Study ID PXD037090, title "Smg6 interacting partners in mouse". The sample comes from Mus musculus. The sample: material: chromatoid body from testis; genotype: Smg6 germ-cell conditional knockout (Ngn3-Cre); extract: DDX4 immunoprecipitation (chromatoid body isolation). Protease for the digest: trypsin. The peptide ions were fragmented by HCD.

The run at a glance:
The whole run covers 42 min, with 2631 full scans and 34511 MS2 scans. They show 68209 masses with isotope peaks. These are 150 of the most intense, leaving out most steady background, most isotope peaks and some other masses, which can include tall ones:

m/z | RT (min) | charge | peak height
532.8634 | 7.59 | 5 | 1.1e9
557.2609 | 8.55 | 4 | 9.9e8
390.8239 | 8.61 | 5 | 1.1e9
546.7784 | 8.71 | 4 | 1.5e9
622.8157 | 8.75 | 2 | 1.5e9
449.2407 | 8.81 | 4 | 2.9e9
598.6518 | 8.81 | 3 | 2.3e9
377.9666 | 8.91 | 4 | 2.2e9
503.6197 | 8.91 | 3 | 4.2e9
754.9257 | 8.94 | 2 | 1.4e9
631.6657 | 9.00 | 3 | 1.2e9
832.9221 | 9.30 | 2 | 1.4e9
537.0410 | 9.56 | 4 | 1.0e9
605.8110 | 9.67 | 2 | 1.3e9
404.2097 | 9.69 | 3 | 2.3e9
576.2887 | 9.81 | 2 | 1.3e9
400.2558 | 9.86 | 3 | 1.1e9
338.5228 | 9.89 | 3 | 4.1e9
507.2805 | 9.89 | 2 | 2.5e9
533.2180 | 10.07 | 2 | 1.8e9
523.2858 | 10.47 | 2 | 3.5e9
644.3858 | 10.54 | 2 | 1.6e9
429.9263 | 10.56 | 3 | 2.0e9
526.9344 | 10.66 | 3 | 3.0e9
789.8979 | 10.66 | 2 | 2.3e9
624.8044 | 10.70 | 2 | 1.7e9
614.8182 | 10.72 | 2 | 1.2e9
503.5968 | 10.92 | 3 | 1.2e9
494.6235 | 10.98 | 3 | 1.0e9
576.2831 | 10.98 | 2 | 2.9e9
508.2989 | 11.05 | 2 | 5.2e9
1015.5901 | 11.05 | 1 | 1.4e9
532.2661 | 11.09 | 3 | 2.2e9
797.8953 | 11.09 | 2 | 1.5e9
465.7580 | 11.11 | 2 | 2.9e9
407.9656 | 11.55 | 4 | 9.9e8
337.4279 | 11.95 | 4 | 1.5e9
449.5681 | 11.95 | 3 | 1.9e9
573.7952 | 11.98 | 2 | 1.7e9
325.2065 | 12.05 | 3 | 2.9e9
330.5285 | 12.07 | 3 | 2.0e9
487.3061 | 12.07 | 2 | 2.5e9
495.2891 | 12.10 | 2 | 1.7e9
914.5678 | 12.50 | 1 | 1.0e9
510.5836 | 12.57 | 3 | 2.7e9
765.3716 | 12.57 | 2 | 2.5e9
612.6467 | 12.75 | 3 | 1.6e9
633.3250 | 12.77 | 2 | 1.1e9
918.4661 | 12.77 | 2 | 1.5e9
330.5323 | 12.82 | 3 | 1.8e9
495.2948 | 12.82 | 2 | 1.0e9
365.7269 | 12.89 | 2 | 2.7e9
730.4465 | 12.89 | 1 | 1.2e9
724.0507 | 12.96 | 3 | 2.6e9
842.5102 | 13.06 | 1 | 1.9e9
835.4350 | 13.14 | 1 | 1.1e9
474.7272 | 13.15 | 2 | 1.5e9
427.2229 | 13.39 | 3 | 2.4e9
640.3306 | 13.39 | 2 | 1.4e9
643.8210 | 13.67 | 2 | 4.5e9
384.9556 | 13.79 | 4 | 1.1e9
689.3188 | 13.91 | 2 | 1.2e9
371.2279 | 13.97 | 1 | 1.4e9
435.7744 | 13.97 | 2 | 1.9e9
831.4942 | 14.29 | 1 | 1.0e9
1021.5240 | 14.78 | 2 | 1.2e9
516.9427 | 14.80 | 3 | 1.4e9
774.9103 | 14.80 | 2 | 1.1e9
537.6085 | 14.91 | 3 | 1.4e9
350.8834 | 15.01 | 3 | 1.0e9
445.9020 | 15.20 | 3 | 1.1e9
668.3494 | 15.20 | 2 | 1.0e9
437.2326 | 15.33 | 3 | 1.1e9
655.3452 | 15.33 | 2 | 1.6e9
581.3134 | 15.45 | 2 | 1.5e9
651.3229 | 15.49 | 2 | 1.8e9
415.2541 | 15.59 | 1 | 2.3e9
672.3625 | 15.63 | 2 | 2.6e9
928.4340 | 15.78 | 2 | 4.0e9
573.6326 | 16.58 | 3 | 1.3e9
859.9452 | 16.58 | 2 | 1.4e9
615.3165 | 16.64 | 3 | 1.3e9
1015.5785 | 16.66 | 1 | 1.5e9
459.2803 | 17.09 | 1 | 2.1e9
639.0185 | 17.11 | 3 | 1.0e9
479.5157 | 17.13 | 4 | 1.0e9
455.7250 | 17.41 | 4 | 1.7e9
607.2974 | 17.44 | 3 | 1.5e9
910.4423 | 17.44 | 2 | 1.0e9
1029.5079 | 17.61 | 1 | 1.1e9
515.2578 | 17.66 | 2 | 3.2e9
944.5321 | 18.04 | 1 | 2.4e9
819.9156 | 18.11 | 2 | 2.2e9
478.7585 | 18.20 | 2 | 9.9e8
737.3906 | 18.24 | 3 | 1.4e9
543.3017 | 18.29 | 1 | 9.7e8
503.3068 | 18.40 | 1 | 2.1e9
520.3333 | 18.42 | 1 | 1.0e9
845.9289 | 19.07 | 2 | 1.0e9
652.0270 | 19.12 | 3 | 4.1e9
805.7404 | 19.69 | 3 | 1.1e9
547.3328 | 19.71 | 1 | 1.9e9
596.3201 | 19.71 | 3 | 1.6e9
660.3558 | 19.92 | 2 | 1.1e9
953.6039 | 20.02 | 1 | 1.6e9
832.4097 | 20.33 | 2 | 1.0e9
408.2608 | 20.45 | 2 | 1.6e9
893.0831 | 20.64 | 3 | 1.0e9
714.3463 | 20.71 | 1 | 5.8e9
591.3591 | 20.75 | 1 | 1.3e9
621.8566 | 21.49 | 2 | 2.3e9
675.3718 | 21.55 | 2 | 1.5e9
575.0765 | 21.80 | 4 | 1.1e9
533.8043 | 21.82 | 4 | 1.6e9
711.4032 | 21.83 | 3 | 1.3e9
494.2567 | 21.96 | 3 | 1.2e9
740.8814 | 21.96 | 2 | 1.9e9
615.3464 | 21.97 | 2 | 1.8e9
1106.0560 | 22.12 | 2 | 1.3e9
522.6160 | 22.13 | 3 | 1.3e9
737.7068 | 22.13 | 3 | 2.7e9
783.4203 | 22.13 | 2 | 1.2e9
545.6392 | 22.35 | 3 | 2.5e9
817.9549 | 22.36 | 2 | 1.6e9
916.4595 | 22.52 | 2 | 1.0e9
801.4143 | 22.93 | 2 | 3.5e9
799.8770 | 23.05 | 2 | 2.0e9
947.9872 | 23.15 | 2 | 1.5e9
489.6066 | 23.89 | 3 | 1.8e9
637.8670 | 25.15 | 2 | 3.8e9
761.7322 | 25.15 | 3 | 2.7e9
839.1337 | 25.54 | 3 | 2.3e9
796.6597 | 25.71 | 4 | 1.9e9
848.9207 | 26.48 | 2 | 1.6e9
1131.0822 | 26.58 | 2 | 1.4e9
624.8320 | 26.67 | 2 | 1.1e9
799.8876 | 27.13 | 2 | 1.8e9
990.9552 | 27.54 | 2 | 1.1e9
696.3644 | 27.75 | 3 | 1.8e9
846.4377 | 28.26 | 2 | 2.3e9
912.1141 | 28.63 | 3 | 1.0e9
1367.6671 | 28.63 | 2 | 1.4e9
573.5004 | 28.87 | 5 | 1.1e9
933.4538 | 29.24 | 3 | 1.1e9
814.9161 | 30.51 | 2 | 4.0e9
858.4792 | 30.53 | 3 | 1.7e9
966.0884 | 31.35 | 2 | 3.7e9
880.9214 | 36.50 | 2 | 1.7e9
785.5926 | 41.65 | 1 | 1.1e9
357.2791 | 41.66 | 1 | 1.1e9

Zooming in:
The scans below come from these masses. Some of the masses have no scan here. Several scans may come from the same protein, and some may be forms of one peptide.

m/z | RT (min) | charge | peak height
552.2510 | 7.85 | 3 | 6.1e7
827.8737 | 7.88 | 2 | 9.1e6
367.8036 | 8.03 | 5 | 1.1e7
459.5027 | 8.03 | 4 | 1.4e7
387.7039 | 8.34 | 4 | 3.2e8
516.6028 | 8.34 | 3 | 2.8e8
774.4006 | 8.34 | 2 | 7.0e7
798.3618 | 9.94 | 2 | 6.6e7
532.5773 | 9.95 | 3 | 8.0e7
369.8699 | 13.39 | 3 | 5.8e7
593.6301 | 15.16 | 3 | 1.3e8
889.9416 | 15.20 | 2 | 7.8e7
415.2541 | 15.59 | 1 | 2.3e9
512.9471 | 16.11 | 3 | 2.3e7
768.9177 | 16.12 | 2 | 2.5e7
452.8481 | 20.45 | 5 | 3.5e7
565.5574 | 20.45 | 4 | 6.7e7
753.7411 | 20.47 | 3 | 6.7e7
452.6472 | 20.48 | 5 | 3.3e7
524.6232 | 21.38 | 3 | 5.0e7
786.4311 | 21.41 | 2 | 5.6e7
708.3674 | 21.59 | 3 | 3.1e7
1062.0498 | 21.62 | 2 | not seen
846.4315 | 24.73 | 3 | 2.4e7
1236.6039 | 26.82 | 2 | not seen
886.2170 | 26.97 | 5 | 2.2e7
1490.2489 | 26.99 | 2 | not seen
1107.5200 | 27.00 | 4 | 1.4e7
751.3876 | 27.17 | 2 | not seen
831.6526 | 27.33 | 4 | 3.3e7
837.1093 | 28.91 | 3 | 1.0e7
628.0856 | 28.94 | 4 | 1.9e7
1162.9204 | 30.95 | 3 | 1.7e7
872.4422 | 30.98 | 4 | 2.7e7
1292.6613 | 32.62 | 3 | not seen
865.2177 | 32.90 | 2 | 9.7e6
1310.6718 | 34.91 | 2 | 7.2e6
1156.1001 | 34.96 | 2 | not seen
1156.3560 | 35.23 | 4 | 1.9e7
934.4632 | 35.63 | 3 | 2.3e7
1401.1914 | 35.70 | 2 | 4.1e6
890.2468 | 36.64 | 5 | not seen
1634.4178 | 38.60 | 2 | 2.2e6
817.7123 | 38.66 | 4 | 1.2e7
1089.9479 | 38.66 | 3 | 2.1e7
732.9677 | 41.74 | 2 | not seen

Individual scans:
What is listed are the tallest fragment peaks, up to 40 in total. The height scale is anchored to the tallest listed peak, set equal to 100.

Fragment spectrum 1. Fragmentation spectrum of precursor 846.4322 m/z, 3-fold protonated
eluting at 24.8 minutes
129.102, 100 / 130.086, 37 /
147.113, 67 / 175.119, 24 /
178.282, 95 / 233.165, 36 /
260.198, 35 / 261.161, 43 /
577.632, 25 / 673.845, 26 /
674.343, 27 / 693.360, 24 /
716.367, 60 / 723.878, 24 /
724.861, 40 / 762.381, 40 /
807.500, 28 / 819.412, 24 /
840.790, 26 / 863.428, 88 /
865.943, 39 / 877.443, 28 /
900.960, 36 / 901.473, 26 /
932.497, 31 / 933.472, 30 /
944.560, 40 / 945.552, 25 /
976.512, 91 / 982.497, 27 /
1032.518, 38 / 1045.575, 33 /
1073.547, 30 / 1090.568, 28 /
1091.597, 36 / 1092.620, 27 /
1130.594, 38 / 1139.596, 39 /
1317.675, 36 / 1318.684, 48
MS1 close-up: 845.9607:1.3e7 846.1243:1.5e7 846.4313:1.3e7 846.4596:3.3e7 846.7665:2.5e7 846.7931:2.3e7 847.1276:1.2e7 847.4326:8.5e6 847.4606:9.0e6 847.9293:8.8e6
Best candidate: IPQSHIQQIC[+57.0215]ENILTSGENLSR
Confidence: 0.90
What each peak is: y1 (175.119); y7 (762.381); y8 (863.428); y9 (976.512); b8 (932.497); b9 (1045.575); b12 2+ (724.861)

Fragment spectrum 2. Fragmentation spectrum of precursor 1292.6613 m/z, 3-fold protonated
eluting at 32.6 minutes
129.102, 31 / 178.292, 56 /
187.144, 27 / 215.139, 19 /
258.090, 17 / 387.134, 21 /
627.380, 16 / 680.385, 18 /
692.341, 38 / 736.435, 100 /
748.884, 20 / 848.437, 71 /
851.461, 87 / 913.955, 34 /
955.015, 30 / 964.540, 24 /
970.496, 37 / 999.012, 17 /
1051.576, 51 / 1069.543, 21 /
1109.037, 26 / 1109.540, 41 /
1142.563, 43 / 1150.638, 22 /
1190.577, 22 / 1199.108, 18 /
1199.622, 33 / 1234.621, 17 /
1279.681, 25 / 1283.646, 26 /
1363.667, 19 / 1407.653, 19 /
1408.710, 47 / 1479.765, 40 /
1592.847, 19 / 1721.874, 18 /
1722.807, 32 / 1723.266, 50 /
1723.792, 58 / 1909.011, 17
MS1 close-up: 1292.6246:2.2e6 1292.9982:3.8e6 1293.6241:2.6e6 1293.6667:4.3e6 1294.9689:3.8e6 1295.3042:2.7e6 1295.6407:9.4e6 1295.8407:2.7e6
Best candidate: TIGTKPVAHIDQFTADMLGSAELAEEVSLN[+0.9840]GSGKLFK
Confidence: 0.65
What each peak is: y7 (736.435); y8 (851.461); y9 (964.540); y10 (1051.576); y11 (1150.638); y12 (1279.681); y13 (1408.710); y14 (1479.765); y15 (1592.847); y16 (1721.874); b2 (215.139); b16 2+ (848.437); b17 2+ (913.955); b18 2+ (970.496); b19 2+ (999.012); b22 2+ (1142.563); b23 2+ (1199.108); b24 2+ (1234.621); b26 2+ (1363.667); y1-H2O (129.102); b23-NH3 2+ (1190.577); a2 (187.144)

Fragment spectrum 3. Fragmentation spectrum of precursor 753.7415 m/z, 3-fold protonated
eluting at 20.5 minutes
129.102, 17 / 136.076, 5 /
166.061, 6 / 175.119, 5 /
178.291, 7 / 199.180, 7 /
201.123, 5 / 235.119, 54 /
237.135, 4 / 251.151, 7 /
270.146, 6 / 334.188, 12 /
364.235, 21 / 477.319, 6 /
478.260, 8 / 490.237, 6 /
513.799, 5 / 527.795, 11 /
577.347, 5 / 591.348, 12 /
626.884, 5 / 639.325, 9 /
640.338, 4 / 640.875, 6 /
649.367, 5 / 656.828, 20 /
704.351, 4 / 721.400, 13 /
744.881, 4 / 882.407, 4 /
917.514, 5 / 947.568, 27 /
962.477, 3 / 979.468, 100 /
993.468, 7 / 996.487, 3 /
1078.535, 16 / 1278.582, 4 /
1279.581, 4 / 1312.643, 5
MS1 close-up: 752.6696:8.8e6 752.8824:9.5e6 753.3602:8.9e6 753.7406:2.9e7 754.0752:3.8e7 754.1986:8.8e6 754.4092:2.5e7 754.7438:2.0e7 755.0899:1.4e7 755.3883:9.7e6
Best candidate: LIHLNKIDPHVPNEMLYGR
Confidence: 0.90
What each peak is: y1 (175.119); y5 (639.325); y7 (882.407); y8 (979.468); y8 2+ (490.237); y9 (1078.535); y11 (1312.643); y11 2+ (656.828); b3 (364.235); b4 (477.319); b8 (947.568); b10 2+ (591.348); b11 2+ (640.875); a2 (199.180); int PH (235.119); int HV (237.135); int IH (251.151); int PHV (334.188); Imm-Y (136.076)

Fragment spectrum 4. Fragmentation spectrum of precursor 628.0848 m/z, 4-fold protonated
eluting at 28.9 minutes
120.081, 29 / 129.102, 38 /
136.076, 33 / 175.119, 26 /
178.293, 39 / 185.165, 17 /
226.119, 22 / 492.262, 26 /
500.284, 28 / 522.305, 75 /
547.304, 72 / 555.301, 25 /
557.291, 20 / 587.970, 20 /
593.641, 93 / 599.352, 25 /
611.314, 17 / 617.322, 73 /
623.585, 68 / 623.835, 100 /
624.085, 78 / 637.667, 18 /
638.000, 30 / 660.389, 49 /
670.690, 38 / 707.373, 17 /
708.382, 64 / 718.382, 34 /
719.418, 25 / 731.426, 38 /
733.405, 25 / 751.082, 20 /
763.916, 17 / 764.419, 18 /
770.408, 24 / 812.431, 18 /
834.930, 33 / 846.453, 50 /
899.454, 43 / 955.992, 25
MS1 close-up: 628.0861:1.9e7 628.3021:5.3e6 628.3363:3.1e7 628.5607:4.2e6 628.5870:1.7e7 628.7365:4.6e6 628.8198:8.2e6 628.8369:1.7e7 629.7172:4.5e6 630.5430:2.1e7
Best candidate: GSNKLVIEEAERSIHDALC[+57.0215]VIR
Confidence: 0.99
What each peak is: y1 (175.119); y4 (547.304); y5 (660.389); y6 (731.426); y7 (846.453); y8 2+ (492.262); y13 2+ (770.408); y14 2+ (834.930); y15 2+ (899.454); y16 2+ (955.992); y16 3+ (637.667); y17 3+ (670.690); y18 3+ (708.382); y19 3+ (751.082); b5 (500.284); b6 (599.352); b13 2+ (707.373); b14 2+ (763.916); b15 3+ (555.301); b16 3+ (593.641); b17 3+ (617.322); parent-H2O 4+ (623.585); parent-NH3 4+ (623.835); parent-NH3 4+ 13C (624.085); y16 3+ 13C (638.000); b14 2+ 13C (764.419)

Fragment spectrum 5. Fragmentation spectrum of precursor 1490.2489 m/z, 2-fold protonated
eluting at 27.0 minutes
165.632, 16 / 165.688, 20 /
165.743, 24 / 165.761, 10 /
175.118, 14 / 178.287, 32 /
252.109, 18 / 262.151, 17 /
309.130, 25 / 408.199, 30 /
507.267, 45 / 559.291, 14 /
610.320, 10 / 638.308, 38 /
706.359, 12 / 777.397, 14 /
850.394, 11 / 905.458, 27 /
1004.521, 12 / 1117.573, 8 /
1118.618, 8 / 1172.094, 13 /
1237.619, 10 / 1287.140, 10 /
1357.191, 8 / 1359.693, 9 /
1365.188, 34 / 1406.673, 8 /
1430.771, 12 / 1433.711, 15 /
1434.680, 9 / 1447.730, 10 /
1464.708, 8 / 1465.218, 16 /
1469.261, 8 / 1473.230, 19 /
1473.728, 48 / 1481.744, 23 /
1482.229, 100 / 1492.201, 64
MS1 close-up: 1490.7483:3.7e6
Best candidate: NHGVVMPDANKENTLNQLVGAAFGAAGQR
Confidence: 0.99
What each peak is: y1 (175.118); y6 (559.291); y7 (706.359); y8 (777.397); y10 (905.458); y11 (1004.521); b2 (252.109); b3 (309.130); b4 (408.199); b5 (507.267); b6 (638.308); b8 (850.394); parent-NH3 2+ (1481.744)

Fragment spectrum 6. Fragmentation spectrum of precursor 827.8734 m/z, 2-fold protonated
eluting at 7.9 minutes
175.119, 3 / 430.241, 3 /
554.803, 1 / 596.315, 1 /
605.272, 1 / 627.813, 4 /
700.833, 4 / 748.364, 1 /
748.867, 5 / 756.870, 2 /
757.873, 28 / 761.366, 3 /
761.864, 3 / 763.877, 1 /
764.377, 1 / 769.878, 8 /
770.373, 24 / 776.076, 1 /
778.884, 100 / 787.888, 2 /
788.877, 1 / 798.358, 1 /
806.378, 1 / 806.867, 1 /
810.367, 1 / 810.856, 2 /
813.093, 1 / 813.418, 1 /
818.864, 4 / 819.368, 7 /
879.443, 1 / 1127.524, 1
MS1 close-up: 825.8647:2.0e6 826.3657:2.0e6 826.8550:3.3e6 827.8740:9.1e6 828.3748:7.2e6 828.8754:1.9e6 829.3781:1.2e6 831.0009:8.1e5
Best candidate: MTSERERAPS[+79.9663]PASR
Confidence: 0.85
What each peak is: y1 (175.119); y4 (430.241); b5 (605.272); y6-H3PO4 (596.315); y10-H3PO4 2+ (554.803); b10-H3PO4 (1127.524); parent-H3PO4 2+ (778.884); parent-H2O 2+ (818.864); parent-NH3 2+ (819.368)

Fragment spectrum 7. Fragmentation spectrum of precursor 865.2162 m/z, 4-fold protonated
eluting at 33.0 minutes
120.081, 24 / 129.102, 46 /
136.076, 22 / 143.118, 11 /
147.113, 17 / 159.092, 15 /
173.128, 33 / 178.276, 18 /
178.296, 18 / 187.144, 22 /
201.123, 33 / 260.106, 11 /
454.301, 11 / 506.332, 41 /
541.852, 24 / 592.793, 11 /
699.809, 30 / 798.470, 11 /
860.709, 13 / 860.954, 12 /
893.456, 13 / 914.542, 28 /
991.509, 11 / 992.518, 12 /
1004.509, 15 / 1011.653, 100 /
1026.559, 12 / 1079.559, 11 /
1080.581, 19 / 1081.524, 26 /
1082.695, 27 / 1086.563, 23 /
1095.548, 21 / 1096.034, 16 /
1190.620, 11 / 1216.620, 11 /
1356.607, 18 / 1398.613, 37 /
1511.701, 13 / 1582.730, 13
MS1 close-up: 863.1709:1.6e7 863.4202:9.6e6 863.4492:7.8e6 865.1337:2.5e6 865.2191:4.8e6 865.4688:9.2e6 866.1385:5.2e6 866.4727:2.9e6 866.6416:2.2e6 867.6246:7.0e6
Best candidate: SLVGKDVVVELKNDLSIC[+57.0215]GTLHSVDQYLNIK at M+1
Confidence: 0.85
What each peak is: y1 (147.113); y7 (893.456); y8 (992.518); y9 (1079.559); y10 (1216.620); y19 2+ (1095.548); y26 3+ (991.509); b2 (201.123); b8 (798.470); b10 (1026.559); y1-H2O (129.102); a2 (173.128); parent-NH3 4+ (860.709); Imm-Y (136.076); parent-NH3 4+ 13C (860.954)

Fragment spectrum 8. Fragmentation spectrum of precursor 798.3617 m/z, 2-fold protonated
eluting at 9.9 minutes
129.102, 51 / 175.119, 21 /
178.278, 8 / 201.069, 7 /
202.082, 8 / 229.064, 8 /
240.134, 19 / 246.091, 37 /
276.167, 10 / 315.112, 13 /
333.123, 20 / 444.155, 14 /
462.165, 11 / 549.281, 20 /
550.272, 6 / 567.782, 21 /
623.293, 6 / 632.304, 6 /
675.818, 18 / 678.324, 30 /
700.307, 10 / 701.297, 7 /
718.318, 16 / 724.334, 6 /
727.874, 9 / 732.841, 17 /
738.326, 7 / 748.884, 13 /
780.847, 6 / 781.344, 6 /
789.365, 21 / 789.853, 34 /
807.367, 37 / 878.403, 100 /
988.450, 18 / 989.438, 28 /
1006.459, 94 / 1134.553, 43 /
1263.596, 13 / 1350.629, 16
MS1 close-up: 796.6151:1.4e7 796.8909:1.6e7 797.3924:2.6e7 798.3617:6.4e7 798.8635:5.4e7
Best candidate: MNSEKQAEEC[+57.0215]ITR
Confidence: 0.99
What each peak is: y1 (175.119); y2 (276.167); y4 (549.281); y5 (678.324); y6 (807.367); y7 (878.403); y8 (1006.459); y9 (1134.553); y9 2+ (567.782); y10 (1263.596); y10 2+ (632.304); y11 (1350.629); y11 2+ (675.818); y12 2+ (732.841); b2 (246.091); b3 (333.123); b4 (462.165); b6 (718.318); y8-H2O (988.450); y8-NH3 (989.438); y10-H2O 2+ (623.293); y12-NH3 2+ (724.334); b2-NH3 (229.064); b3-H2O (315.112); b4-H2O (444.155); b6-H2O (700.307); b6-NH3 (701.297); parent-NH3 2+ (789.853); int NS (202.082)

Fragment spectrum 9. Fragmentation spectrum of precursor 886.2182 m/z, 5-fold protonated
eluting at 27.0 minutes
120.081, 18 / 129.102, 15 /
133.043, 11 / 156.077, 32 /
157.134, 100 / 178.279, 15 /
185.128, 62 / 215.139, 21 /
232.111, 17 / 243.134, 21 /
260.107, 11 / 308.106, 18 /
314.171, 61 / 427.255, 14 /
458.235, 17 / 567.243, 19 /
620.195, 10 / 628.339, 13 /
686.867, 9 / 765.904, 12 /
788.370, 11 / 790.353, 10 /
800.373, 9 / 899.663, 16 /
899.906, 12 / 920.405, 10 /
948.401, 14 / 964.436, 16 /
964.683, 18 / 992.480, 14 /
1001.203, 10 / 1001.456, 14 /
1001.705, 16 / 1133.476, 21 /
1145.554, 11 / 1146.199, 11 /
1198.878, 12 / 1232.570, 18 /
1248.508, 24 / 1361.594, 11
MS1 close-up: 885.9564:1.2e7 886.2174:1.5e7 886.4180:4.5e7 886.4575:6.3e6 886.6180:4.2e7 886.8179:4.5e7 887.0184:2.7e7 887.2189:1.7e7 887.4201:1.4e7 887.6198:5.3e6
Best candidate: AIELFC[+57.0215]VC[+57.0215]TNEDPKDRPSAAHIVEALELDGQC[+57.0215]C[+57.0215]GLSSKH
Confidence: 0.90
What each peak is: y1 (156.077); y4 (458.235); y6 (628.339); y7 (788.370); y8 (948.401); y10 (1133.476); y10 2+ (567.243); y11 (1248.508); y12 (1361.594); y27 3+ (992.480); y32 3+ (1198.878); b2 (185.128); b3 (314.171); b4 (427.255); a2 (157.134); int IE-CO (215.139); int C[+57.0215]V-CO (232.111); int IE (243.134); int C[+57.0215]V (260.107); int FC[+57.0215] (308.106); Imm-F (120.081); Imm-C(cam) (133.043)

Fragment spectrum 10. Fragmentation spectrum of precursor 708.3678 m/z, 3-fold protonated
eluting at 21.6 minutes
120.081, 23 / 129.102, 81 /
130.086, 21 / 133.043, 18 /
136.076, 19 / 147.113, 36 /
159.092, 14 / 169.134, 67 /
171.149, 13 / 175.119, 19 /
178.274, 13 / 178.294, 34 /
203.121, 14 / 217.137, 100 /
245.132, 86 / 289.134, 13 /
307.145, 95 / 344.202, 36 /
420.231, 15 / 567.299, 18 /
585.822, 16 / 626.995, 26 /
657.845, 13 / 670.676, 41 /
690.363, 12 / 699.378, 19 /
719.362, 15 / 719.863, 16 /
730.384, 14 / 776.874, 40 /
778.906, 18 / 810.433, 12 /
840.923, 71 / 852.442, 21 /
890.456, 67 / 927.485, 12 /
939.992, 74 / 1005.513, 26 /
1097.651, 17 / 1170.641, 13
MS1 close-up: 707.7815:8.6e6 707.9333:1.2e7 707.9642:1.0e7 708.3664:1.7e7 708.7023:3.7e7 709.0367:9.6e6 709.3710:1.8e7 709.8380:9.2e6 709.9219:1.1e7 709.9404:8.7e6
Best candidate: IMVVKDVEREDIEFIC[+57.0215]K
Confidence: 0.99
What each peak is: y1 (147.113); y2 (307.145); y3 (420.231); y4 (567.299); y11 2+ (719.362); y12 2+ (776.874); y13 2+ (840.923); y14 2+ (890.456); y15 2+ (939.992); y15 3+ (626.995); y16 2+ (1005.513); y16 3+ (670.676); b2 (245.132); b3 (344.202); b11 2+ (657.845); b13 2+ (778.906); b14 2+ (852.442); y1-H2O (129.102); y1-NH3 (130.086); y2-H2O (289.134); a2 (217.137); Imm-F (120.081); Imm-C(cam) (133.043); y11 2+ 13C (719.863)

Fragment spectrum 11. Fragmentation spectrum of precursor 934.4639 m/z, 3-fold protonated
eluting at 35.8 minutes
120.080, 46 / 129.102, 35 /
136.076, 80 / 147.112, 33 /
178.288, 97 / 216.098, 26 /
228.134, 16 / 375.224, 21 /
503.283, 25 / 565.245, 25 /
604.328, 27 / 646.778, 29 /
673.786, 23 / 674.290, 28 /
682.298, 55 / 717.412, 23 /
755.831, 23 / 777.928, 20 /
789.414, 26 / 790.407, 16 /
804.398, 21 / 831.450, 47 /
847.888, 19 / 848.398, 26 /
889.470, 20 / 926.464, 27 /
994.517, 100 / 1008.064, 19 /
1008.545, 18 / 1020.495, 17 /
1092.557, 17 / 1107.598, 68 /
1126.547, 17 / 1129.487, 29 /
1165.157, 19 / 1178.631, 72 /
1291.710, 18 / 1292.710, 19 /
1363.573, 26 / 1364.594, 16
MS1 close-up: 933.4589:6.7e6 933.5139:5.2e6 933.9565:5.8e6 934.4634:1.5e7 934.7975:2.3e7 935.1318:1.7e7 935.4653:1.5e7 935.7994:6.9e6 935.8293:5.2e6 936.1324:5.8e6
Best candidate: GYGLC[+57.0215]HGAAGNAYAFLALYNLTQDLK
Confidence: 0.99
What each peak is: y1 (147.112); y3 (375.224); y4 (503.283); y5 (604.328); y6 (717.412); y7 (831.450); y8 (994.517); y9 (1107.598); y10 (1178.631); y11 (1291.710); b12 (1129.487); b12 2+ (565.245); b13 2+ (646.778); b14 (1363.573); b14 2+ (682.298); b15 2+ (755.831); b17 2+ (847.888); y1-H2O (129.102); b14-NH3 2+ (673.786); int NL (228.134); Imm-F (120.080); Imm-Y (136.076); b14-NH3 2+ 13C (674.290); b17 2+ 13C (848.398); y11 13C (1292.710)

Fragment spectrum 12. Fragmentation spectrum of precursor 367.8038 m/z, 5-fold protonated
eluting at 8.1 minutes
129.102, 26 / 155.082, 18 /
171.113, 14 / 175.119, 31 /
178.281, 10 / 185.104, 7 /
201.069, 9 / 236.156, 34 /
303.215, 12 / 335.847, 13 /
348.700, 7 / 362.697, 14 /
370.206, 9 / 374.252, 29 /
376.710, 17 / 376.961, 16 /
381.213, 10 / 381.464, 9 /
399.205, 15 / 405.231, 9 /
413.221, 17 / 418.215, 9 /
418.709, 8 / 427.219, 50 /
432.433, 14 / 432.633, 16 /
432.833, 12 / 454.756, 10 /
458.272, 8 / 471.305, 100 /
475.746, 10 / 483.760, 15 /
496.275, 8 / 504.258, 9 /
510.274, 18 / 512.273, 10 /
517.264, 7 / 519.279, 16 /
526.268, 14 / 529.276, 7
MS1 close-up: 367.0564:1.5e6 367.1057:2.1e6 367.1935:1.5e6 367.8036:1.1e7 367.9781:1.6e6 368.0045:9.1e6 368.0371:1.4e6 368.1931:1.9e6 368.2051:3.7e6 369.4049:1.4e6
Best candidate: EAIREGRPQEPTPAKR
Confidence: 0.90
What each peak is: y1 (175.119); y2 (303.215); y3 (374.252); y4 (471.305); y4 2+ (236.156); b9 2+ (519.279); y8-H2O 2+ (454.756); b9-H2O 2+ (510.274)

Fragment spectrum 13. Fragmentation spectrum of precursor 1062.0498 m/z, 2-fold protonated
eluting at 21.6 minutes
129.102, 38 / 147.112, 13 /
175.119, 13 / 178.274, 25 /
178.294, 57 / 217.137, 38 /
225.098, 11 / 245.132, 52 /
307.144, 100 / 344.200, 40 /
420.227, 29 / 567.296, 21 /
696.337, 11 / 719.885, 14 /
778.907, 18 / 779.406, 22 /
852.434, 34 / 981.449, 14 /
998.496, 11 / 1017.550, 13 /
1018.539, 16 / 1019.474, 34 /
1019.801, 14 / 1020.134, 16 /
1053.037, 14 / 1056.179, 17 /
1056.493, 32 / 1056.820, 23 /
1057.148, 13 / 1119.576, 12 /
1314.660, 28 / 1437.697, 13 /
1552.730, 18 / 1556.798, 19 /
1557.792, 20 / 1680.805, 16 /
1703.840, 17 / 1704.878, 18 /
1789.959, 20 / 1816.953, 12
The same neutral mass as scan 10, in a different charge state and at about the same time. Recurring here: scan 10's b2, b3, b13 2+, b14 2+, y1, y2, y3 and y4.
Best candidate: IMVVKDVEREDIEFIC[+57.0215]K
Confidence: 0.99
What each peak is: y1 (147.112); y2 (307.144); y3 (420.227); y4 (567.296); y5 (696.337); y11 (1437.697); y12 (1552.730); y13 (1680.805); b2 (245.132); b3 (344.200); b11 (1314.660); b13 (1556.798); b13 2+ (778.907); b14 2+ (852.434); b15 (1816.953); y1-H2O (129.102); a2 (217.137); parent-H2O 2+ (1053.037); b13 2+ 13C (779.406); b13 13C (1557.792)

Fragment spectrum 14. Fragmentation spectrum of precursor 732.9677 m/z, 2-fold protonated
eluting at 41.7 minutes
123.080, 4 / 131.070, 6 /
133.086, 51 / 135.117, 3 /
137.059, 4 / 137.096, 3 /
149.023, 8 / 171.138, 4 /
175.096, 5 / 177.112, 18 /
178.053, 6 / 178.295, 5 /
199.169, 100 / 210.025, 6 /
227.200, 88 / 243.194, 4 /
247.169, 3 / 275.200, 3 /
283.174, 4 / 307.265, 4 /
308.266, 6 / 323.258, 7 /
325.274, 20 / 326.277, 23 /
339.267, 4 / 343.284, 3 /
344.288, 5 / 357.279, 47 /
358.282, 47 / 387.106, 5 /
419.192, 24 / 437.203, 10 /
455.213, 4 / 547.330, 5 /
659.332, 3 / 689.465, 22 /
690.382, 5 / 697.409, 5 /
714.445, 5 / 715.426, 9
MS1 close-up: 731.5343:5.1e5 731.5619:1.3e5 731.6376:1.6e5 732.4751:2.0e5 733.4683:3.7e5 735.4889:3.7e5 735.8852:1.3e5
Best candidate: no peptide assigned

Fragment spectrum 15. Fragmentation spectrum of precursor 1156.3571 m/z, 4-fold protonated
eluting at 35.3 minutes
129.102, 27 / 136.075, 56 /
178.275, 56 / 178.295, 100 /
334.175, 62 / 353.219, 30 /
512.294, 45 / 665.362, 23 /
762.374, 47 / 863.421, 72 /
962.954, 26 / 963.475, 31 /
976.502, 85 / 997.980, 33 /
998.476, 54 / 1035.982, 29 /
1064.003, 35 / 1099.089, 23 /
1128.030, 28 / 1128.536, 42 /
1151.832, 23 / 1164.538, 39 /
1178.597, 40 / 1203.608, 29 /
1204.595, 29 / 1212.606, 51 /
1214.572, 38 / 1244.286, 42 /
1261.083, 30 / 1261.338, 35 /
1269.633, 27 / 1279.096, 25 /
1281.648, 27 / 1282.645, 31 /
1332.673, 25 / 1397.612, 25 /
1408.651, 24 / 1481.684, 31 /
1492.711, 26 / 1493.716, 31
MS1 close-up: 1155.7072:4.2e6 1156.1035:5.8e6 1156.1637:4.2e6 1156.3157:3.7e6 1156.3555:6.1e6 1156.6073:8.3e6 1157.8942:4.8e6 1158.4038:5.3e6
Best candidate: IGYIFALLFVNKNFGEEKIPQSHIQQIC[+57.0215]ENILTSGENLSR at M+2
Confidence: 0.60
What each peak is: y7 (762.374); y8 (863.421); y9 (976.502); y12 (1332.673); y13 (1492.711); y21 2+ (1212.606); y33 3+ (1281.648); b3 (334.175); b6 (665.362); b19 2+ (1099.089); y21-H2O 2+ (1203.608); Imm-Y (136.075); y13 13C (1493.716)

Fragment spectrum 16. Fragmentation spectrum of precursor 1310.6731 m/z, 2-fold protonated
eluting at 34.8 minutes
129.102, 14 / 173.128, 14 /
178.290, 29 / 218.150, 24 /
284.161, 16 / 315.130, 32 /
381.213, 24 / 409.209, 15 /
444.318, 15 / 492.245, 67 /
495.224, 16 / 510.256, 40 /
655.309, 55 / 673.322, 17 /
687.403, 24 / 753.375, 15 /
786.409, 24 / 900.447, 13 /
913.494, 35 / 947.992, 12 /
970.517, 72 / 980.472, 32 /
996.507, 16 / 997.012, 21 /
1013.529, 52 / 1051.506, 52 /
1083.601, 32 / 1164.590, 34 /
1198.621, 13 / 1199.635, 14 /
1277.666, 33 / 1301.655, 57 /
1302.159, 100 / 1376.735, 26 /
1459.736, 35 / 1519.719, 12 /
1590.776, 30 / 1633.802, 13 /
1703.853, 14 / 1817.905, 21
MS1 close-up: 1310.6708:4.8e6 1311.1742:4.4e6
Best candidate: QPSITYLNLMFNDIGPEGGELIAK
Confidence: 0.90
What each peak is: y2 (218.150); y4 (444.318); y7 (687.403); y9 (913.494); y10 (970.517); y11 (1083.601); y12 (1198.621); y14 (1459.736); y15 (1590.776); y16 (1703.853); y17 (1817.905); y1-H2O (129.102); b4-NH3 (409.209); b5-NH3 (510.256); b6-NH3 (673.322); b7-NH3 (786.409); b8-NH3 (900.447); b9-NH3 (1013.529); b13-H2O (1519.719); b14-NH3 (1633.802); parent-H2O 2+ (1301.655); parent-NH3 2+ (1302.159); int TYLN (492.245); y12 13C (1199.635)
Probable second peptide in the scan: AQDIEAGDGTTSVVIIAGSLLDSC[+57.0215]TK (2+), giving b3 (315.130); y4 (495.224); y9 (980.472); y10 (1051.506); y11 (1164.590); y12 (1277.666); y13 (1376.735)

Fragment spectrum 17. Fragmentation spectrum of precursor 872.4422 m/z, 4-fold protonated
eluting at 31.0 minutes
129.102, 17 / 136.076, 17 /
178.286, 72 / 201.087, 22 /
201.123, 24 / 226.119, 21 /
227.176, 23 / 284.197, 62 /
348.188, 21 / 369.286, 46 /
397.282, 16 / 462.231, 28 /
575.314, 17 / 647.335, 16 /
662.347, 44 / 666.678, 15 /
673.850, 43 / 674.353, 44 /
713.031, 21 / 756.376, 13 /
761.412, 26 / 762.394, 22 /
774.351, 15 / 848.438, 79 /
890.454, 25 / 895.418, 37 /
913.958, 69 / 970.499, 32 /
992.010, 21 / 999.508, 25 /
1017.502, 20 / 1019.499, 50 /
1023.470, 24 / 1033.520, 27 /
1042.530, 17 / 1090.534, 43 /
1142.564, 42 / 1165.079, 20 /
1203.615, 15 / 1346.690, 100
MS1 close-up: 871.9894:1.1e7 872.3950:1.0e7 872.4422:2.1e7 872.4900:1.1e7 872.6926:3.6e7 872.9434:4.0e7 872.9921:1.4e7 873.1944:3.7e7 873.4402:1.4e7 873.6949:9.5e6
Best candidate: TIGTKPVAHIDQFTADMLGSAELAEEVSLNGSGK
Confidence: 0.90
What each peak is: y4 (348.188); y5 (462.231); y6 (575.314); y7 (662.347); y8 (761.412); y9 (890.454); y10 (1019.499); y11 (1090.534); y12 (1203.615); b16 2+ (848.438); b17 2+ (913.958); b18 2+ (970.499); b18 3+ (647.335); b20 2+ (1042.530); b22 2+ (1142.564); y1-H2O (129.102); b20-H2O 2+ (1033.520); int AE (201.087); int SL (201.123)

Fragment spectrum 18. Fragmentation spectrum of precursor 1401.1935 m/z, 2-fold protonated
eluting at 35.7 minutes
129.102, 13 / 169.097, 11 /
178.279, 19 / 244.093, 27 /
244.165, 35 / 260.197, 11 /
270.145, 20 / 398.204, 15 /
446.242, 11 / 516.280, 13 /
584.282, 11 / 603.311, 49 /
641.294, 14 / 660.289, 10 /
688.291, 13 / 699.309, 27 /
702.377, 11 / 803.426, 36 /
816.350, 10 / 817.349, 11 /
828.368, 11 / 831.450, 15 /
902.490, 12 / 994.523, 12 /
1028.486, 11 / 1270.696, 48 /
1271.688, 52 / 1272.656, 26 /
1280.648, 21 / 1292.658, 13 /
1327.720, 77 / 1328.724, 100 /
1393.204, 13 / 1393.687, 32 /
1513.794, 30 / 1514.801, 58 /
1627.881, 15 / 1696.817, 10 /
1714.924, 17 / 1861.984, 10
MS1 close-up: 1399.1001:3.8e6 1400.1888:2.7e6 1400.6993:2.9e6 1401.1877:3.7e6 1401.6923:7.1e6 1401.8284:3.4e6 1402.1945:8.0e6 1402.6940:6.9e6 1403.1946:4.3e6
Best candidate: GYGLC[+57.0215]HGAAGNAYAFLALYNLTQDLK
Confidence: 0.60
What each peak is: y2 (260.197); y7 (831.450); y8 (994.523); b6 (688.291); b8 (816.350); y1-H2O (129.102); a6 (660.289)

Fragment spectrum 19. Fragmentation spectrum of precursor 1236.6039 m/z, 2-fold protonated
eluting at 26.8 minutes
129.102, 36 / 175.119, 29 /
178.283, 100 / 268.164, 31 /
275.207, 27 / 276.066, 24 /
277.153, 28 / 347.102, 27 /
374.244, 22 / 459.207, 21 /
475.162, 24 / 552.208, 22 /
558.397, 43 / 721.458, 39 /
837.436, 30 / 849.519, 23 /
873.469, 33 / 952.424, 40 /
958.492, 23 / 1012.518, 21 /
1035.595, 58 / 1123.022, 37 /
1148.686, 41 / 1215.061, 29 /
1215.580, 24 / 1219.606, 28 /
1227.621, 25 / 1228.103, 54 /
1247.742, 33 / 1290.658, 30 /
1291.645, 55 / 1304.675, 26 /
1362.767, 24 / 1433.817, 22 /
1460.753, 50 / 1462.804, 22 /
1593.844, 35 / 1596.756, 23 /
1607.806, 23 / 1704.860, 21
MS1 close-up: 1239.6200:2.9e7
Best candidate: YLC[+57.0215]DAQQC[+57.0215]ADVIWQYGLLKK
Confidence: 0.99
What each peak is: y2 (275.207); y5 (558.397); y6 (721.458); y7 (849.519); y8 (1035.595); y9 (1148.686); y10 (1247.742); y11 (1362.767); y12 (1433.817); y13 (1593.844); b2 (277.153); b4 (552.208); y1-H2O (129.102); y14-NH3 (1704.860); parent-NH3 2+ (1228.103); int C[+57.0215]DA (347.102); int C[+57.0215]DAQ (475.162)

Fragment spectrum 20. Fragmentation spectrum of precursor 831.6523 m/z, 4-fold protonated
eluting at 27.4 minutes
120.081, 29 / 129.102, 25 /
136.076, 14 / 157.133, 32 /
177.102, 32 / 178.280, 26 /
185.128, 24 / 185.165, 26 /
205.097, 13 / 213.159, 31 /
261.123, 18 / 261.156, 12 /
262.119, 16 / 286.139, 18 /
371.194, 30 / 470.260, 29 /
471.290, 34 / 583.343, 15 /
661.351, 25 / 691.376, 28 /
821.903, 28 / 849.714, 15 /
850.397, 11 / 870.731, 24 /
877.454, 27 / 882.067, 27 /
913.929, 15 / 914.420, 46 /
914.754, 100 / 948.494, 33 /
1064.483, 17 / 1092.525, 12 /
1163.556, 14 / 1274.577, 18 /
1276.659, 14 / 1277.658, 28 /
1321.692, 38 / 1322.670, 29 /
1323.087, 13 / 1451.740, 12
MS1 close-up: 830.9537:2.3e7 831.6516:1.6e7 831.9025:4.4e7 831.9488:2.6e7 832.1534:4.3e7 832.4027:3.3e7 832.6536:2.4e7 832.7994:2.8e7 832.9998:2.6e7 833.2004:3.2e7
Best candidate: AIVDALPPPC[+57.0215]ESAC[+57.0215]SLPTDVDKWFHQQKN
Confidence: 0.90
What each peak is: y2 (261.156); y13 2+ (821.903); y21 3+ (849.714); y22 3+ (882.067); y23 3+ (914.420); b2 (185.128); b5 (470.260); b6 (583.343); a2 (157.133); int VDA (286.139); Imm-F (120.081); y23 3+ 13C (914.754)
Probable second peptide in the scan: IVEPYIAWGYPNLK (2+), giving b2 (213.159); y4 (471.290); y6 (691.376); y7 (877.454); y8 (948.494); y11 (1321.692)

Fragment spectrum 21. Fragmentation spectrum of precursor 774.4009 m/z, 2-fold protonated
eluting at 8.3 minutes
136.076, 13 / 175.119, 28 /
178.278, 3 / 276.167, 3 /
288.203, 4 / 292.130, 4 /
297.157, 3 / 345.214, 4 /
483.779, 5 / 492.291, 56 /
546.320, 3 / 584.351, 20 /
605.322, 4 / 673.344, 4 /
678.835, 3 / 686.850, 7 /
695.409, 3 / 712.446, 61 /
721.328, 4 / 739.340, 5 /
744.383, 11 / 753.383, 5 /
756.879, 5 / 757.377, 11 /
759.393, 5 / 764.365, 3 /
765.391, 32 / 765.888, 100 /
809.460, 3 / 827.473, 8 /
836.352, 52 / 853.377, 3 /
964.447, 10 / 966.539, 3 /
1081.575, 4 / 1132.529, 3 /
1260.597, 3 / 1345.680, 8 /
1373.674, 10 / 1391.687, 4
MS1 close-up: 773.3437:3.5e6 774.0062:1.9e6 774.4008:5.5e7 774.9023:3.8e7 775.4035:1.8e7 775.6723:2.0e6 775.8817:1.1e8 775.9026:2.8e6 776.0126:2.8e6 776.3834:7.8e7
Best candidate: SAYQDRDKPAQIR
Confidence: 0.99
What each peak is: y1 (175.119); y2 (288.203); y5 (584.351); y6 (712.446); y7 (827.473); y8 2+ (492.291); b6 (721.328); b7 (836.352); b8 (964.447); b10 (1132.529); b11 (1260.597); b12 (1373.674); y7-H2O (809.460); y8-NH3 (966.539); y8-NH3 2+ (483.779); y9-NH3 (1081.575); y10-NH3 2+ (605.322); y11-NH3 2+ (686.850); b12-NH3 2+ (678.835); a12 (1345.680); parent-H2O 2+ (765.391); parent-NH3 2+ (765.888); int YQ (292.130); int PAQ (297.157); Imm-Y (136.076)

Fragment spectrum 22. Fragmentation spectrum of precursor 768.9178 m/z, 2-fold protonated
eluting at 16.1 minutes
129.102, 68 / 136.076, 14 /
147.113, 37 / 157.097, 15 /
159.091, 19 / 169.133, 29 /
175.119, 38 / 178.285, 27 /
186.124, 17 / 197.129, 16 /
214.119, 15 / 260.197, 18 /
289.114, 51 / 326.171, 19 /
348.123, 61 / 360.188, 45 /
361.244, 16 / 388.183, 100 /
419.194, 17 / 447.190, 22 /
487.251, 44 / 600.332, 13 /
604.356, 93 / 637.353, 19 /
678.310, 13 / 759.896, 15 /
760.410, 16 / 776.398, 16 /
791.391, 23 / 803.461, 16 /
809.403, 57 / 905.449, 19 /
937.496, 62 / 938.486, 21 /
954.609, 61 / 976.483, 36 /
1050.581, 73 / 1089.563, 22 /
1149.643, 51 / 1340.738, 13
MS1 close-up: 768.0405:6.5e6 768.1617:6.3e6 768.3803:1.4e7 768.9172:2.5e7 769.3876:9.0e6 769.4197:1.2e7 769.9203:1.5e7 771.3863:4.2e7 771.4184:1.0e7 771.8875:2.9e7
Best candidate: SSNVVIKGDFETIK
Confidence: 0.99
What each peak is: y1 (147.113); y2 (260.197); y3 (361.244); y5 (637.353); y7 (809.403); y8 (937.496); y9 (1050.581); y10 (1149.643); b3 (289.114); b4 (388.183); b5 (487.251); b6 (600.332); y1-H2O (129.102); y7-H2O (791.391); a4 (360.188); parent-NH3 2+ (760.410); int KG (186.124); int NV (214.119)

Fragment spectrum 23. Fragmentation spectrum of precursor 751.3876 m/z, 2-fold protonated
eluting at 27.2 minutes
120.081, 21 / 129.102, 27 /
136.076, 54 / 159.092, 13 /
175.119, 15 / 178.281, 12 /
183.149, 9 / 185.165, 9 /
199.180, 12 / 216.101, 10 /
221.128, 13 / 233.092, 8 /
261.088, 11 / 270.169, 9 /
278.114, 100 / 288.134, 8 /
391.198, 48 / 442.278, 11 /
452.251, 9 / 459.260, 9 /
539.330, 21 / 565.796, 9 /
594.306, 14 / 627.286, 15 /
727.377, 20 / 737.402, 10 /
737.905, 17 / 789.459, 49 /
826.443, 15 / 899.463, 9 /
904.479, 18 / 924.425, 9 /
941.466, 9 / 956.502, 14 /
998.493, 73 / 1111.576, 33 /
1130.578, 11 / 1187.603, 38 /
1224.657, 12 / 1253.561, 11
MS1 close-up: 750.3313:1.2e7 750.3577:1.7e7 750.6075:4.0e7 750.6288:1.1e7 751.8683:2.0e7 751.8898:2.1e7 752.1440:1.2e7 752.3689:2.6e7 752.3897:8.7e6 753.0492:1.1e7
Best candidate: YNLIGDVGAFYAAK
Confidence: 0.99
What each peak is: y4 (452.251); y7 (727.377); y8 (826.443); y9 (941.466); y10 (998.493); y11 (1111.576); y12 (1224.657); b2 (278.114); b3 (391.198); y1-H2O (129.102); b2-NH3 (261.088); Imm-F (120.081); Imm-Y (136.076)

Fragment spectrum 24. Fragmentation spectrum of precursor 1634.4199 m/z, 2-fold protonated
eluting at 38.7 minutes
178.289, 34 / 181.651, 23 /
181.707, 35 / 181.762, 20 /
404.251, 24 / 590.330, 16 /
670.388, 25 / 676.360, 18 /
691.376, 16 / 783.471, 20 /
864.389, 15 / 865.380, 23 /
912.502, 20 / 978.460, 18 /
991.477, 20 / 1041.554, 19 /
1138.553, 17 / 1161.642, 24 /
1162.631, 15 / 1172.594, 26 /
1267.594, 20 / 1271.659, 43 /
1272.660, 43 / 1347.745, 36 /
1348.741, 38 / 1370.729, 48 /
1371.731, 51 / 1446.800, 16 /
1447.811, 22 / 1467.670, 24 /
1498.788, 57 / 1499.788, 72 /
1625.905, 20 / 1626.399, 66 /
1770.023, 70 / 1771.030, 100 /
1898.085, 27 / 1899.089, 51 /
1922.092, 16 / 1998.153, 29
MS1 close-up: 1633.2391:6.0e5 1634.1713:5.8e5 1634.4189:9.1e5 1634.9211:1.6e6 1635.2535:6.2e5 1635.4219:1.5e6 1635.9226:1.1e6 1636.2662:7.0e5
Best candidate: KGGISNILEEMVVQPLLVSVSALTLATETVR
Confidence: 0.90
What each peak is: y6 (676.360); y11 (1161.642); y13 (1347.745); y14 (1446.800); y17 (1770.023); y18 (1898.085); b7 (670.388); b8 (783.471); b9 (912.502); b10 (1041.554); b11 (1172.594); b12 (1271.659); b13 (1370.729); b14 (1498.788); parent-NH3 2+ (1625.905); b12 13C (1272.660); y13 13C (1348.741); b13 13C (1371.731); y14 13C (1447.811); b14 13C (1499.788); parent-NH3 2+ 13C (1626.399); y17 13C (1771.030); y18 13C (1899.089)
Probable second peptide in the scan: SGTIFDNFLITNDEAYAEEFGNETWGVTK (2+), giving y4 (404.251); y5 (590.330); y6 (691.376); y9 (991.477); y10 (1138.553); y11 (1267.594); y13 (1467.670)

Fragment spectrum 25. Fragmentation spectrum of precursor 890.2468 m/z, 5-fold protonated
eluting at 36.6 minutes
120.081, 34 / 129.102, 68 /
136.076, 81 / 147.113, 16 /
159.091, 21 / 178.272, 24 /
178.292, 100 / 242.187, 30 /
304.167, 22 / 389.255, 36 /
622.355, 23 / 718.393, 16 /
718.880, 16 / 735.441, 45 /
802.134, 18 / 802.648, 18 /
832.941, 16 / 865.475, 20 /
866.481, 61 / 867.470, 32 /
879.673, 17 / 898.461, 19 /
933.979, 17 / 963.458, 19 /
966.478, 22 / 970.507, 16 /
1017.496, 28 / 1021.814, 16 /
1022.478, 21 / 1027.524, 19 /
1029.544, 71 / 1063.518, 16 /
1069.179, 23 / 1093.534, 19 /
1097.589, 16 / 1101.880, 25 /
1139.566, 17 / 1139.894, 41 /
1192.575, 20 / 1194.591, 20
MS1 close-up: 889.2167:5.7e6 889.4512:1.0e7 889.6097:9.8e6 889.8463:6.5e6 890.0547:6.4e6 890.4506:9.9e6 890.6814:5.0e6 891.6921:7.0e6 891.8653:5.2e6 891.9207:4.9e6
Best candidate: LKFPSGNYPPC[+57.0215]LDDTRDLLVHWC[+57.0215]HGAPGVIYMLIQAYK at M+2
Confidence: 0.50
Could also be: LKFPSGN[+0.9840]YPPC[+57.0215]LDDTRDLLVHWC[+57.0215]HGAPGVIYMLIQAYK at M+1 (prob. 0.10)
What each peak is for the leading candidate: y1 (147.113); y5 (622.355); y6 (735.441); y7 (866.481); y8 (1029.544); b2 (242.187); b3 (389.255); b26 3+ (1017.496); b30 3+ (1139.566); y1-H2O (129.102); b19-NH3 2+ (1093.534); Imm-F (120.081); Imm-Y (136.076); Imm-W (159.091); b30 3+ 13C (1139.894)

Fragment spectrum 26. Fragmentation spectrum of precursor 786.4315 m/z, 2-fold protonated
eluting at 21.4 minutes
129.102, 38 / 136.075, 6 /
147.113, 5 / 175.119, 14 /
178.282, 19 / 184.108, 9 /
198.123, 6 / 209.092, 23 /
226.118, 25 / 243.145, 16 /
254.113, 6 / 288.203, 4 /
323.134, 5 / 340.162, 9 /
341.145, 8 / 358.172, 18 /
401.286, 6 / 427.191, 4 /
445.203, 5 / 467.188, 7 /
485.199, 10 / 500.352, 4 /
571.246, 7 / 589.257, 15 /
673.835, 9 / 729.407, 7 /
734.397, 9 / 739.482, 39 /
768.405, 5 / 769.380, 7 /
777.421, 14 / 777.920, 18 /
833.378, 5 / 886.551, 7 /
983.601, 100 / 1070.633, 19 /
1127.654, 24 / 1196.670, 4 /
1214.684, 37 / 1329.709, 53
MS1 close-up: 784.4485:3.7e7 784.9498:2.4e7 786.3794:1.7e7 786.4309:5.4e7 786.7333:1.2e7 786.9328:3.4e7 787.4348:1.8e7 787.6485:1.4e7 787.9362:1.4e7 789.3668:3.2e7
Best candidate: NKDSGSPFPAAVILR
Confidence: 0.99
What each peak is: y1 (175.119); y2 (288.203); y3 (401.286); y4 (500.352); y7 (739.482); y8 (886.551); y9 (983.601); y10 (1070.633); y11 (1127.654); y12 (1214.684); y13 (1329.709); y14 2+ (729.407); b2 (243.145); b3 (358.172); b4 (445.203); b6 (589.257); b8 (833.378); y12-H2O (1196.670); b2-NH3 (226.118); b3-H2O (340.162); b3-NH3 (341.145); b4-H2O (427.191); b5-NH3 (485.199); b6-H2O (571.246); parent-H2O 2+ (777.421); parent-NH3 2+ (777.920)

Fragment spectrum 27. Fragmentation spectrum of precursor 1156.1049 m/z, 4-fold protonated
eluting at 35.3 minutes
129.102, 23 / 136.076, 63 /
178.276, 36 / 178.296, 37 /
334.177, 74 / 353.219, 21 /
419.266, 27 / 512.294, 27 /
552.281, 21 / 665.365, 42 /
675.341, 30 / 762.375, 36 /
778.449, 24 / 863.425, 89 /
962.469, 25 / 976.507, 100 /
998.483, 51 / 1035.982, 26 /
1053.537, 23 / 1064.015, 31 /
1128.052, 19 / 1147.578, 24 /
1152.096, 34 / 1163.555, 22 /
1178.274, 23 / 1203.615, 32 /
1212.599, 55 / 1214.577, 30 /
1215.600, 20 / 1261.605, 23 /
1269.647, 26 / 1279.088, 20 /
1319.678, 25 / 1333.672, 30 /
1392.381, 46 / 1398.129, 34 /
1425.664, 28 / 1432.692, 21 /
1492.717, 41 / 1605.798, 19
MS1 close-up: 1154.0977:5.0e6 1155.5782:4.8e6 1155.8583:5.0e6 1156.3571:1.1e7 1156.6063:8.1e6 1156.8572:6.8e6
Best candidate: IGYIFALLFVNKNFGEEKIPQSHIQQIC[+57.0215]ENILTSGENLSR at M+1
Confidence: 0.85
What each peak is: y6 (675.341); y7 (762.375); y8 (863.425); y9 (976.507); y13 (1492.717); y14 (1605.798); y21 2+ (1212.599); b3 (334.177); b6 (665.365); b7 (778.449); Imm-Y (136.076)

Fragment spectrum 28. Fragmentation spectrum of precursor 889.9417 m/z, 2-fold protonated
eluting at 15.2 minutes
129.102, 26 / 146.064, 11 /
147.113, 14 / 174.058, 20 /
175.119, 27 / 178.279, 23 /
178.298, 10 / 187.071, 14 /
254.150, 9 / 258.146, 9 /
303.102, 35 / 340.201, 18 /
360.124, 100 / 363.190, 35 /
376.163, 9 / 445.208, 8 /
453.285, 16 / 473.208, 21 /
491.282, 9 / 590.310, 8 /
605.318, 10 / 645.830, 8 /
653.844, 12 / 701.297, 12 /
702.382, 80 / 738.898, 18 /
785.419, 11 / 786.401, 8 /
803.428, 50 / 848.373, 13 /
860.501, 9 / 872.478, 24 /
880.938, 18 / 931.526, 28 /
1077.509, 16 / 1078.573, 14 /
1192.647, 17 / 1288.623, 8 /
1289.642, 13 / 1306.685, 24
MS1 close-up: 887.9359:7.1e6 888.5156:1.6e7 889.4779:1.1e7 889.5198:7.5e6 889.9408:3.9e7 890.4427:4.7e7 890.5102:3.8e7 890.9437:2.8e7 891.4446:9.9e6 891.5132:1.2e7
Best candidate: [+42.0106]-MEGINNFKTPNKSEK
Confidence: 0.99
What each peak is: y1 (147.113); y3 (363.190); y4 (491.282); y6 (702.382); y7 (803.428); y8 (931.526); y10 (1192.647); y11 (1306.685); y11 2+ (653.844); y13 2+ (738.898); b1 (174.058); b2 (303.102); b3 (360.124); b4 (473.208); b6 (701.297); b7 (848.373); b9 (1077.509); y1-H2O (129.102); y2-H2O (258.146); y7-H2O (785.419); y7-NH3 (786.401); y11-NH3 (1289.642); a1 (146.064); parent-H2O 2+ (880.938); int EG (187.071); int PNK (340.201); int NNF (376.163)

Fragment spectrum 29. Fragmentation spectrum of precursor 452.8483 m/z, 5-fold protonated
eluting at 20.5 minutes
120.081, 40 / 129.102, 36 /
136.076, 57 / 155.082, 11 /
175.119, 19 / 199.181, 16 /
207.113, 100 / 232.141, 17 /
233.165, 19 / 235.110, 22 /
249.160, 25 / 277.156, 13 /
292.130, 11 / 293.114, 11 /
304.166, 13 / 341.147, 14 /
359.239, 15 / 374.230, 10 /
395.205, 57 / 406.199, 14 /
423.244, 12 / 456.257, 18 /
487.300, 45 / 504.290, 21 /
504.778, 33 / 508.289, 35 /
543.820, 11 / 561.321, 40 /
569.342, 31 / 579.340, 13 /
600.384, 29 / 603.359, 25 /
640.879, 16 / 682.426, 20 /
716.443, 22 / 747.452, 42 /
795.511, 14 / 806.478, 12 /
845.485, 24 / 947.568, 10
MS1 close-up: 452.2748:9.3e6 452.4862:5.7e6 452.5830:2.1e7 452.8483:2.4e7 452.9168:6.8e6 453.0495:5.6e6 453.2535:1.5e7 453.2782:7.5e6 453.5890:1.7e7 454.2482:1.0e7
Best candidate: LIHLNKIDPHVPNEMLYGR at M+1
Confidence: 0.90
What each peak is: y1 (175.119); y2 (232.141); y3 (395.205); y4 (508.289); b8 (947.568); b11 2+ (640.879); a2 (199.181); int PNE (341.147); Imm-Y (136.076)

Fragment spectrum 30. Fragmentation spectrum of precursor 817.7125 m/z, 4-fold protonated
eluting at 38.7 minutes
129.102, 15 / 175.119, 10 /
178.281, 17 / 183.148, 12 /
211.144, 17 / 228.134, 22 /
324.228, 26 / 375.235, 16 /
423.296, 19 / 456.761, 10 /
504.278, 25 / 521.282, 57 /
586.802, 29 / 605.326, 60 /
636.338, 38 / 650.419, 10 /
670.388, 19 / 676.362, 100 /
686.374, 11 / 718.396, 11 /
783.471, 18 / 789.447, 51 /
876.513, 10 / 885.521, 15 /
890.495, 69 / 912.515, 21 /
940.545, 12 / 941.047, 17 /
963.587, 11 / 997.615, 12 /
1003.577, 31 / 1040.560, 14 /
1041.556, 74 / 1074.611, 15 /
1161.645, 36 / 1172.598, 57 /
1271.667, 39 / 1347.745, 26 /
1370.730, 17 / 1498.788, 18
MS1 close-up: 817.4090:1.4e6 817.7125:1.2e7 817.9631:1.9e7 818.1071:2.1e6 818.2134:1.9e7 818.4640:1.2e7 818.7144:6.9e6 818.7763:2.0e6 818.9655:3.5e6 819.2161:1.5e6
The same neutral mass as scan 24, in a different charge state and at about the same time. The peaks in common include scan 24's b10, b11, b12, b13, b14, y6, y11 and y13.
Best candidate: KGGISNILEEMVVQPLLVSVSALTLATETVR
Confidence: 0.99
What each peak is: y1 (175.119); y3 (375.235); y4 (504.278); y5 (605.326); y6 (676.362); y7 (789.447); y8 (890.495); y9 (1003.577); y10 (1074.611); y11 (1161.645); y13 (1347.745); y17 2+ (885.521); b7 (670.388); b8 (783.471); b9 (912.515); b9 2+ (456.761); b10 (1041.556); b10 2+ (521.282); b11 (1172.598); b11 2+ (586.802); b12 (1271.667); b12 2+ (636.338); b13 (1370.730); b14 (1498.788); y17-H2O 2+ (876.513); y18-H2O 2+ (940.545); int PL-CO (183.148); int PL (211.144); int NI (228.134); int PLL (324.228); int PLLV (423.296); y18-H2O 2+ 13C (941.047)

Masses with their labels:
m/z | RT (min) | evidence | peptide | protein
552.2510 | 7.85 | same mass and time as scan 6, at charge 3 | MTSERERAPS[+79.9663]PASR | Srrm2
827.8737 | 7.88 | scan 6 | MTSERERAPS[+79.9663]PASR | Srrm2
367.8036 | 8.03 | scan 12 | EAIREGRPQEPTPAKR | Srrm2
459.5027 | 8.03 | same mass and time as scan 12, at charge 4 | EAIREGRPQEPTPAKR | Srrm2
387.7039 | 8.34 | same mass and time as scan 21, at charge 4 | SAYQDRDKPAQIR | Cct4
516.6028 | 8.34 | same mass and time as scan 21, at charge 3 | SAYQDRDKPAQIR | Cct4
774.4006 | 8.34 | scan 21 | SAYQDRDKPAQIR | Cct4
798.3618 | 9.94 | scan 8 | MNSEKQAEEC[+57.0215]ITR | Lancl1
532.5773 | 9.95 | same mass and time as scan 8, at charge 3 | MNSEKQAEEC[+57.0215]ITR | Lancl1
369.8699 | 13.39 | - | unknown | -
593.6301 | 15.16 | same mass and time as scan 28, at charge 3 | [+42.0106]-MEGINNFKTPNKSEK | Pbk
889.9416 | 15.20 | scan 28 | [+42.0106]-MEGINNFKTPNKSEK | Pbk
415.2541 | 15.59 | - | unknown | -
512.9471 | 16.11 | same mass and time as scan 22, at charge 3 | SSNVVIKGDFETIK | Pbk
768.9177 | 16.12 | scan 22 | SSNVVIKGDFETIK | Pbk
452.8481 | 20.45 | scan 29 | LIHLNKIDPHVPNEMLYGR at M+1 | Lancl1
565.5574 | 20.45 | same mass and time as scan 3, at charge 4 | LIHLNKIDPHVPNEMLYGR | Lancl1
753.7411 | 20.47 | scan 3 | LIHLNKIDPHVPNEMLYGR | Lancl1
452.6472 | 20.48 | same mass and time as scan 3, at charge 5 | LIHLNKIDPHVPNEMLYGR | Lancl1
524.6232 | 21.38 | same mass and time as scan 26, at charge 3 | NKDSGSPFPAAVILR | Pbk
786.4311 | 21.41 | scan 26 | NKDSGSPFPAAVILR | Pbk
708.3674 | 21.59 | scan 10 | IMVVKDVEREDIEFIC[+57.0215]K | Cct4
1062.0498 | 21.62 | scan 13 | IMVVKDVEREDIEFIC[+57.0215]K | Cct4
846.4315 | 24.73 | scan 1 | IPQSHIQQIC[+57.0215]ENILTSGENLSR | Lancl1
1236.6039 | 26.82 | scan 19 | YLC[+57.0215]DAQQC[+57.0215]ADVIWQYGLLKK | Lancl1
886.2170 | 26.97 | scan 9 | AIELFC[+57.0215]VC[+57.0215]TNEDPKDRPSAAHIVEALELDGQC[+57.0215]C[+57.0215]GLSSKH | Pbk
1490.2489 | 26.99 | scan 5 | NHGVVMPDANKENTLNQLVGAAFGAAGQR | Aldh6a1
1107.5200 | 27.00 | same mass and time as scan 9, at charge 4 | AIELFC[+57.0215]VC[+57.0215]TNEDPKDRPSAAHIVEALELDGQC[+57.0215]C[+57.0215]GLSSKH | Pbk
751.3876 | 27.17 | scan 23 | YNLIGDVGAFYAAK | Lrrc34
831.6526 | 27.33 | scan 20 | AIVDALPPPC[+57.0215]ESAC[+57.0215]SLPTDVDKWFHQQKN | Ppa1
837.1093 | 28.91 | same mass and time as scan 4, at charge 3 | GSNKLVIEEAERSIHDALC[+57.0215]VIR | Cct4
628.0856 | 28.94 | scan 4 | GSNKLVIEEAERSIHDALC[+57.0215]VIR | Cct4
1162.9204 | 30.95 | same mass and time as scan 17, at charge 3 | TIGTKPVAHIDQFTADMLGSAELAEEVSLNGSGK | Cct4
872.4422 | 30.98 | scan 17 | TIGTKPVAHIDQFTADMLGSAELAEEVSLNGSGK | Cct4
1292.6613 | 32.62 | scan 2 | TIGTKPVAHIDQFTADMLGSAELAEEVSLN[+0.9840]GSGKLFK (uncertain) | Cct4, if the peptide is right
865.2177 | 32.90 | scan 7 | SLVGKDVVVELKNDLSIC[+57.0215]GTLHSVDQYLNIK at M+1 | Lsm2
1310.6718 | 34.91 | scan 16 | QPSITYLNLMFNDIGPEGGELIAK | Lrrc34
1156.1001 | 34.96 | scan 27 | IGYIFALLFVNKNFGEEKIPQSHIQQIC[+57.0215]ENILTSGENLSR at M+1 | Lancl1
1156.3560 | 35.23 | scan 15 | IGYIFALLFVNKNFGEEKIPQSHIQQIC[+57.0215]ENILTSGENLSR at M+2 (uncertain) | Lancl1, if the peptide is right
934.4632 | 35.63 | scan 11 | GYGLC[+57.0215]HGAAGNAYAFLALYNLTQDLK | Lancl1
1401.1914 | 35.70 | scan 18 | GYGLC[+57.0215]HGAAGNAYAFLALYNLTQDLK (uncertain) | Lancl1, if the peptide is right
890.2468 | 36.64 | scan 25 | LKFPSGNYPPC[+57.0215]LDDTRDLLVHWC[+57.0215]HGAPGVIYMLIQAYK at M+2 (uncertain) | Lancl1, if the peptide is right
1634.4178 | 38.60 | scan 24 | KGGISNILEEMVVQPLLVSVSALTLATETVR | Cct4
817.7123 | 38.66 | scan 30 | KGGISNILEEMVVQPLLVSVSALTLATETVR | Cct4
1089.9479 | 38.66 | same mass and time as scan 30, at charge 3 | KGGISNILEEMVVQPLLVSVSALTLATETVR | Cct4
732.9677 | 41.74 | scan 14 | unknown | -

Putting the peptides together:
- Scans 1, 3, 8, 11, 19, 27 and 29: 6 peptides of Glutathione S-transferase LANCL1 (Lancl1, O89112). These scans cover residues 124-195 and 298-343 of its 399 residues. Scans 15, 18 and 25 may belong here too.
- Scans 4, 10, 13, 17, 21, 24 and 30: 5 peptides of T-complex protein 1 subunit delta (Cct4, P80315). These scans cover residues 22-34, 322-372, 392-413 and 497-527 of its 539 residues. Scan 2 may belong here too.
- Scans 6 and 12: 2 peptides of Serine/arginine repetitive matrix protein 2 (Srrm2, Q8BTI8). These scans cover residues 2372-2385 and 2542-2557 of its 2703 residues.
- Scans 9, 22, 26 and 28: 4 peptides of Lymphokine-activated killer T-cell-originated protein kinase (Pbk, Q9JJ78). These scans cover residues 1-15, 130-144, 169-182 and 292-330 of its 330 residues.
- Scans 16 and 23: 2 peptides of Leucine-rich repeat-containing protein 34 (Lrrc34, Q9DAM1). These scans cover residues 83-96 and 101-124 of its 415 residues.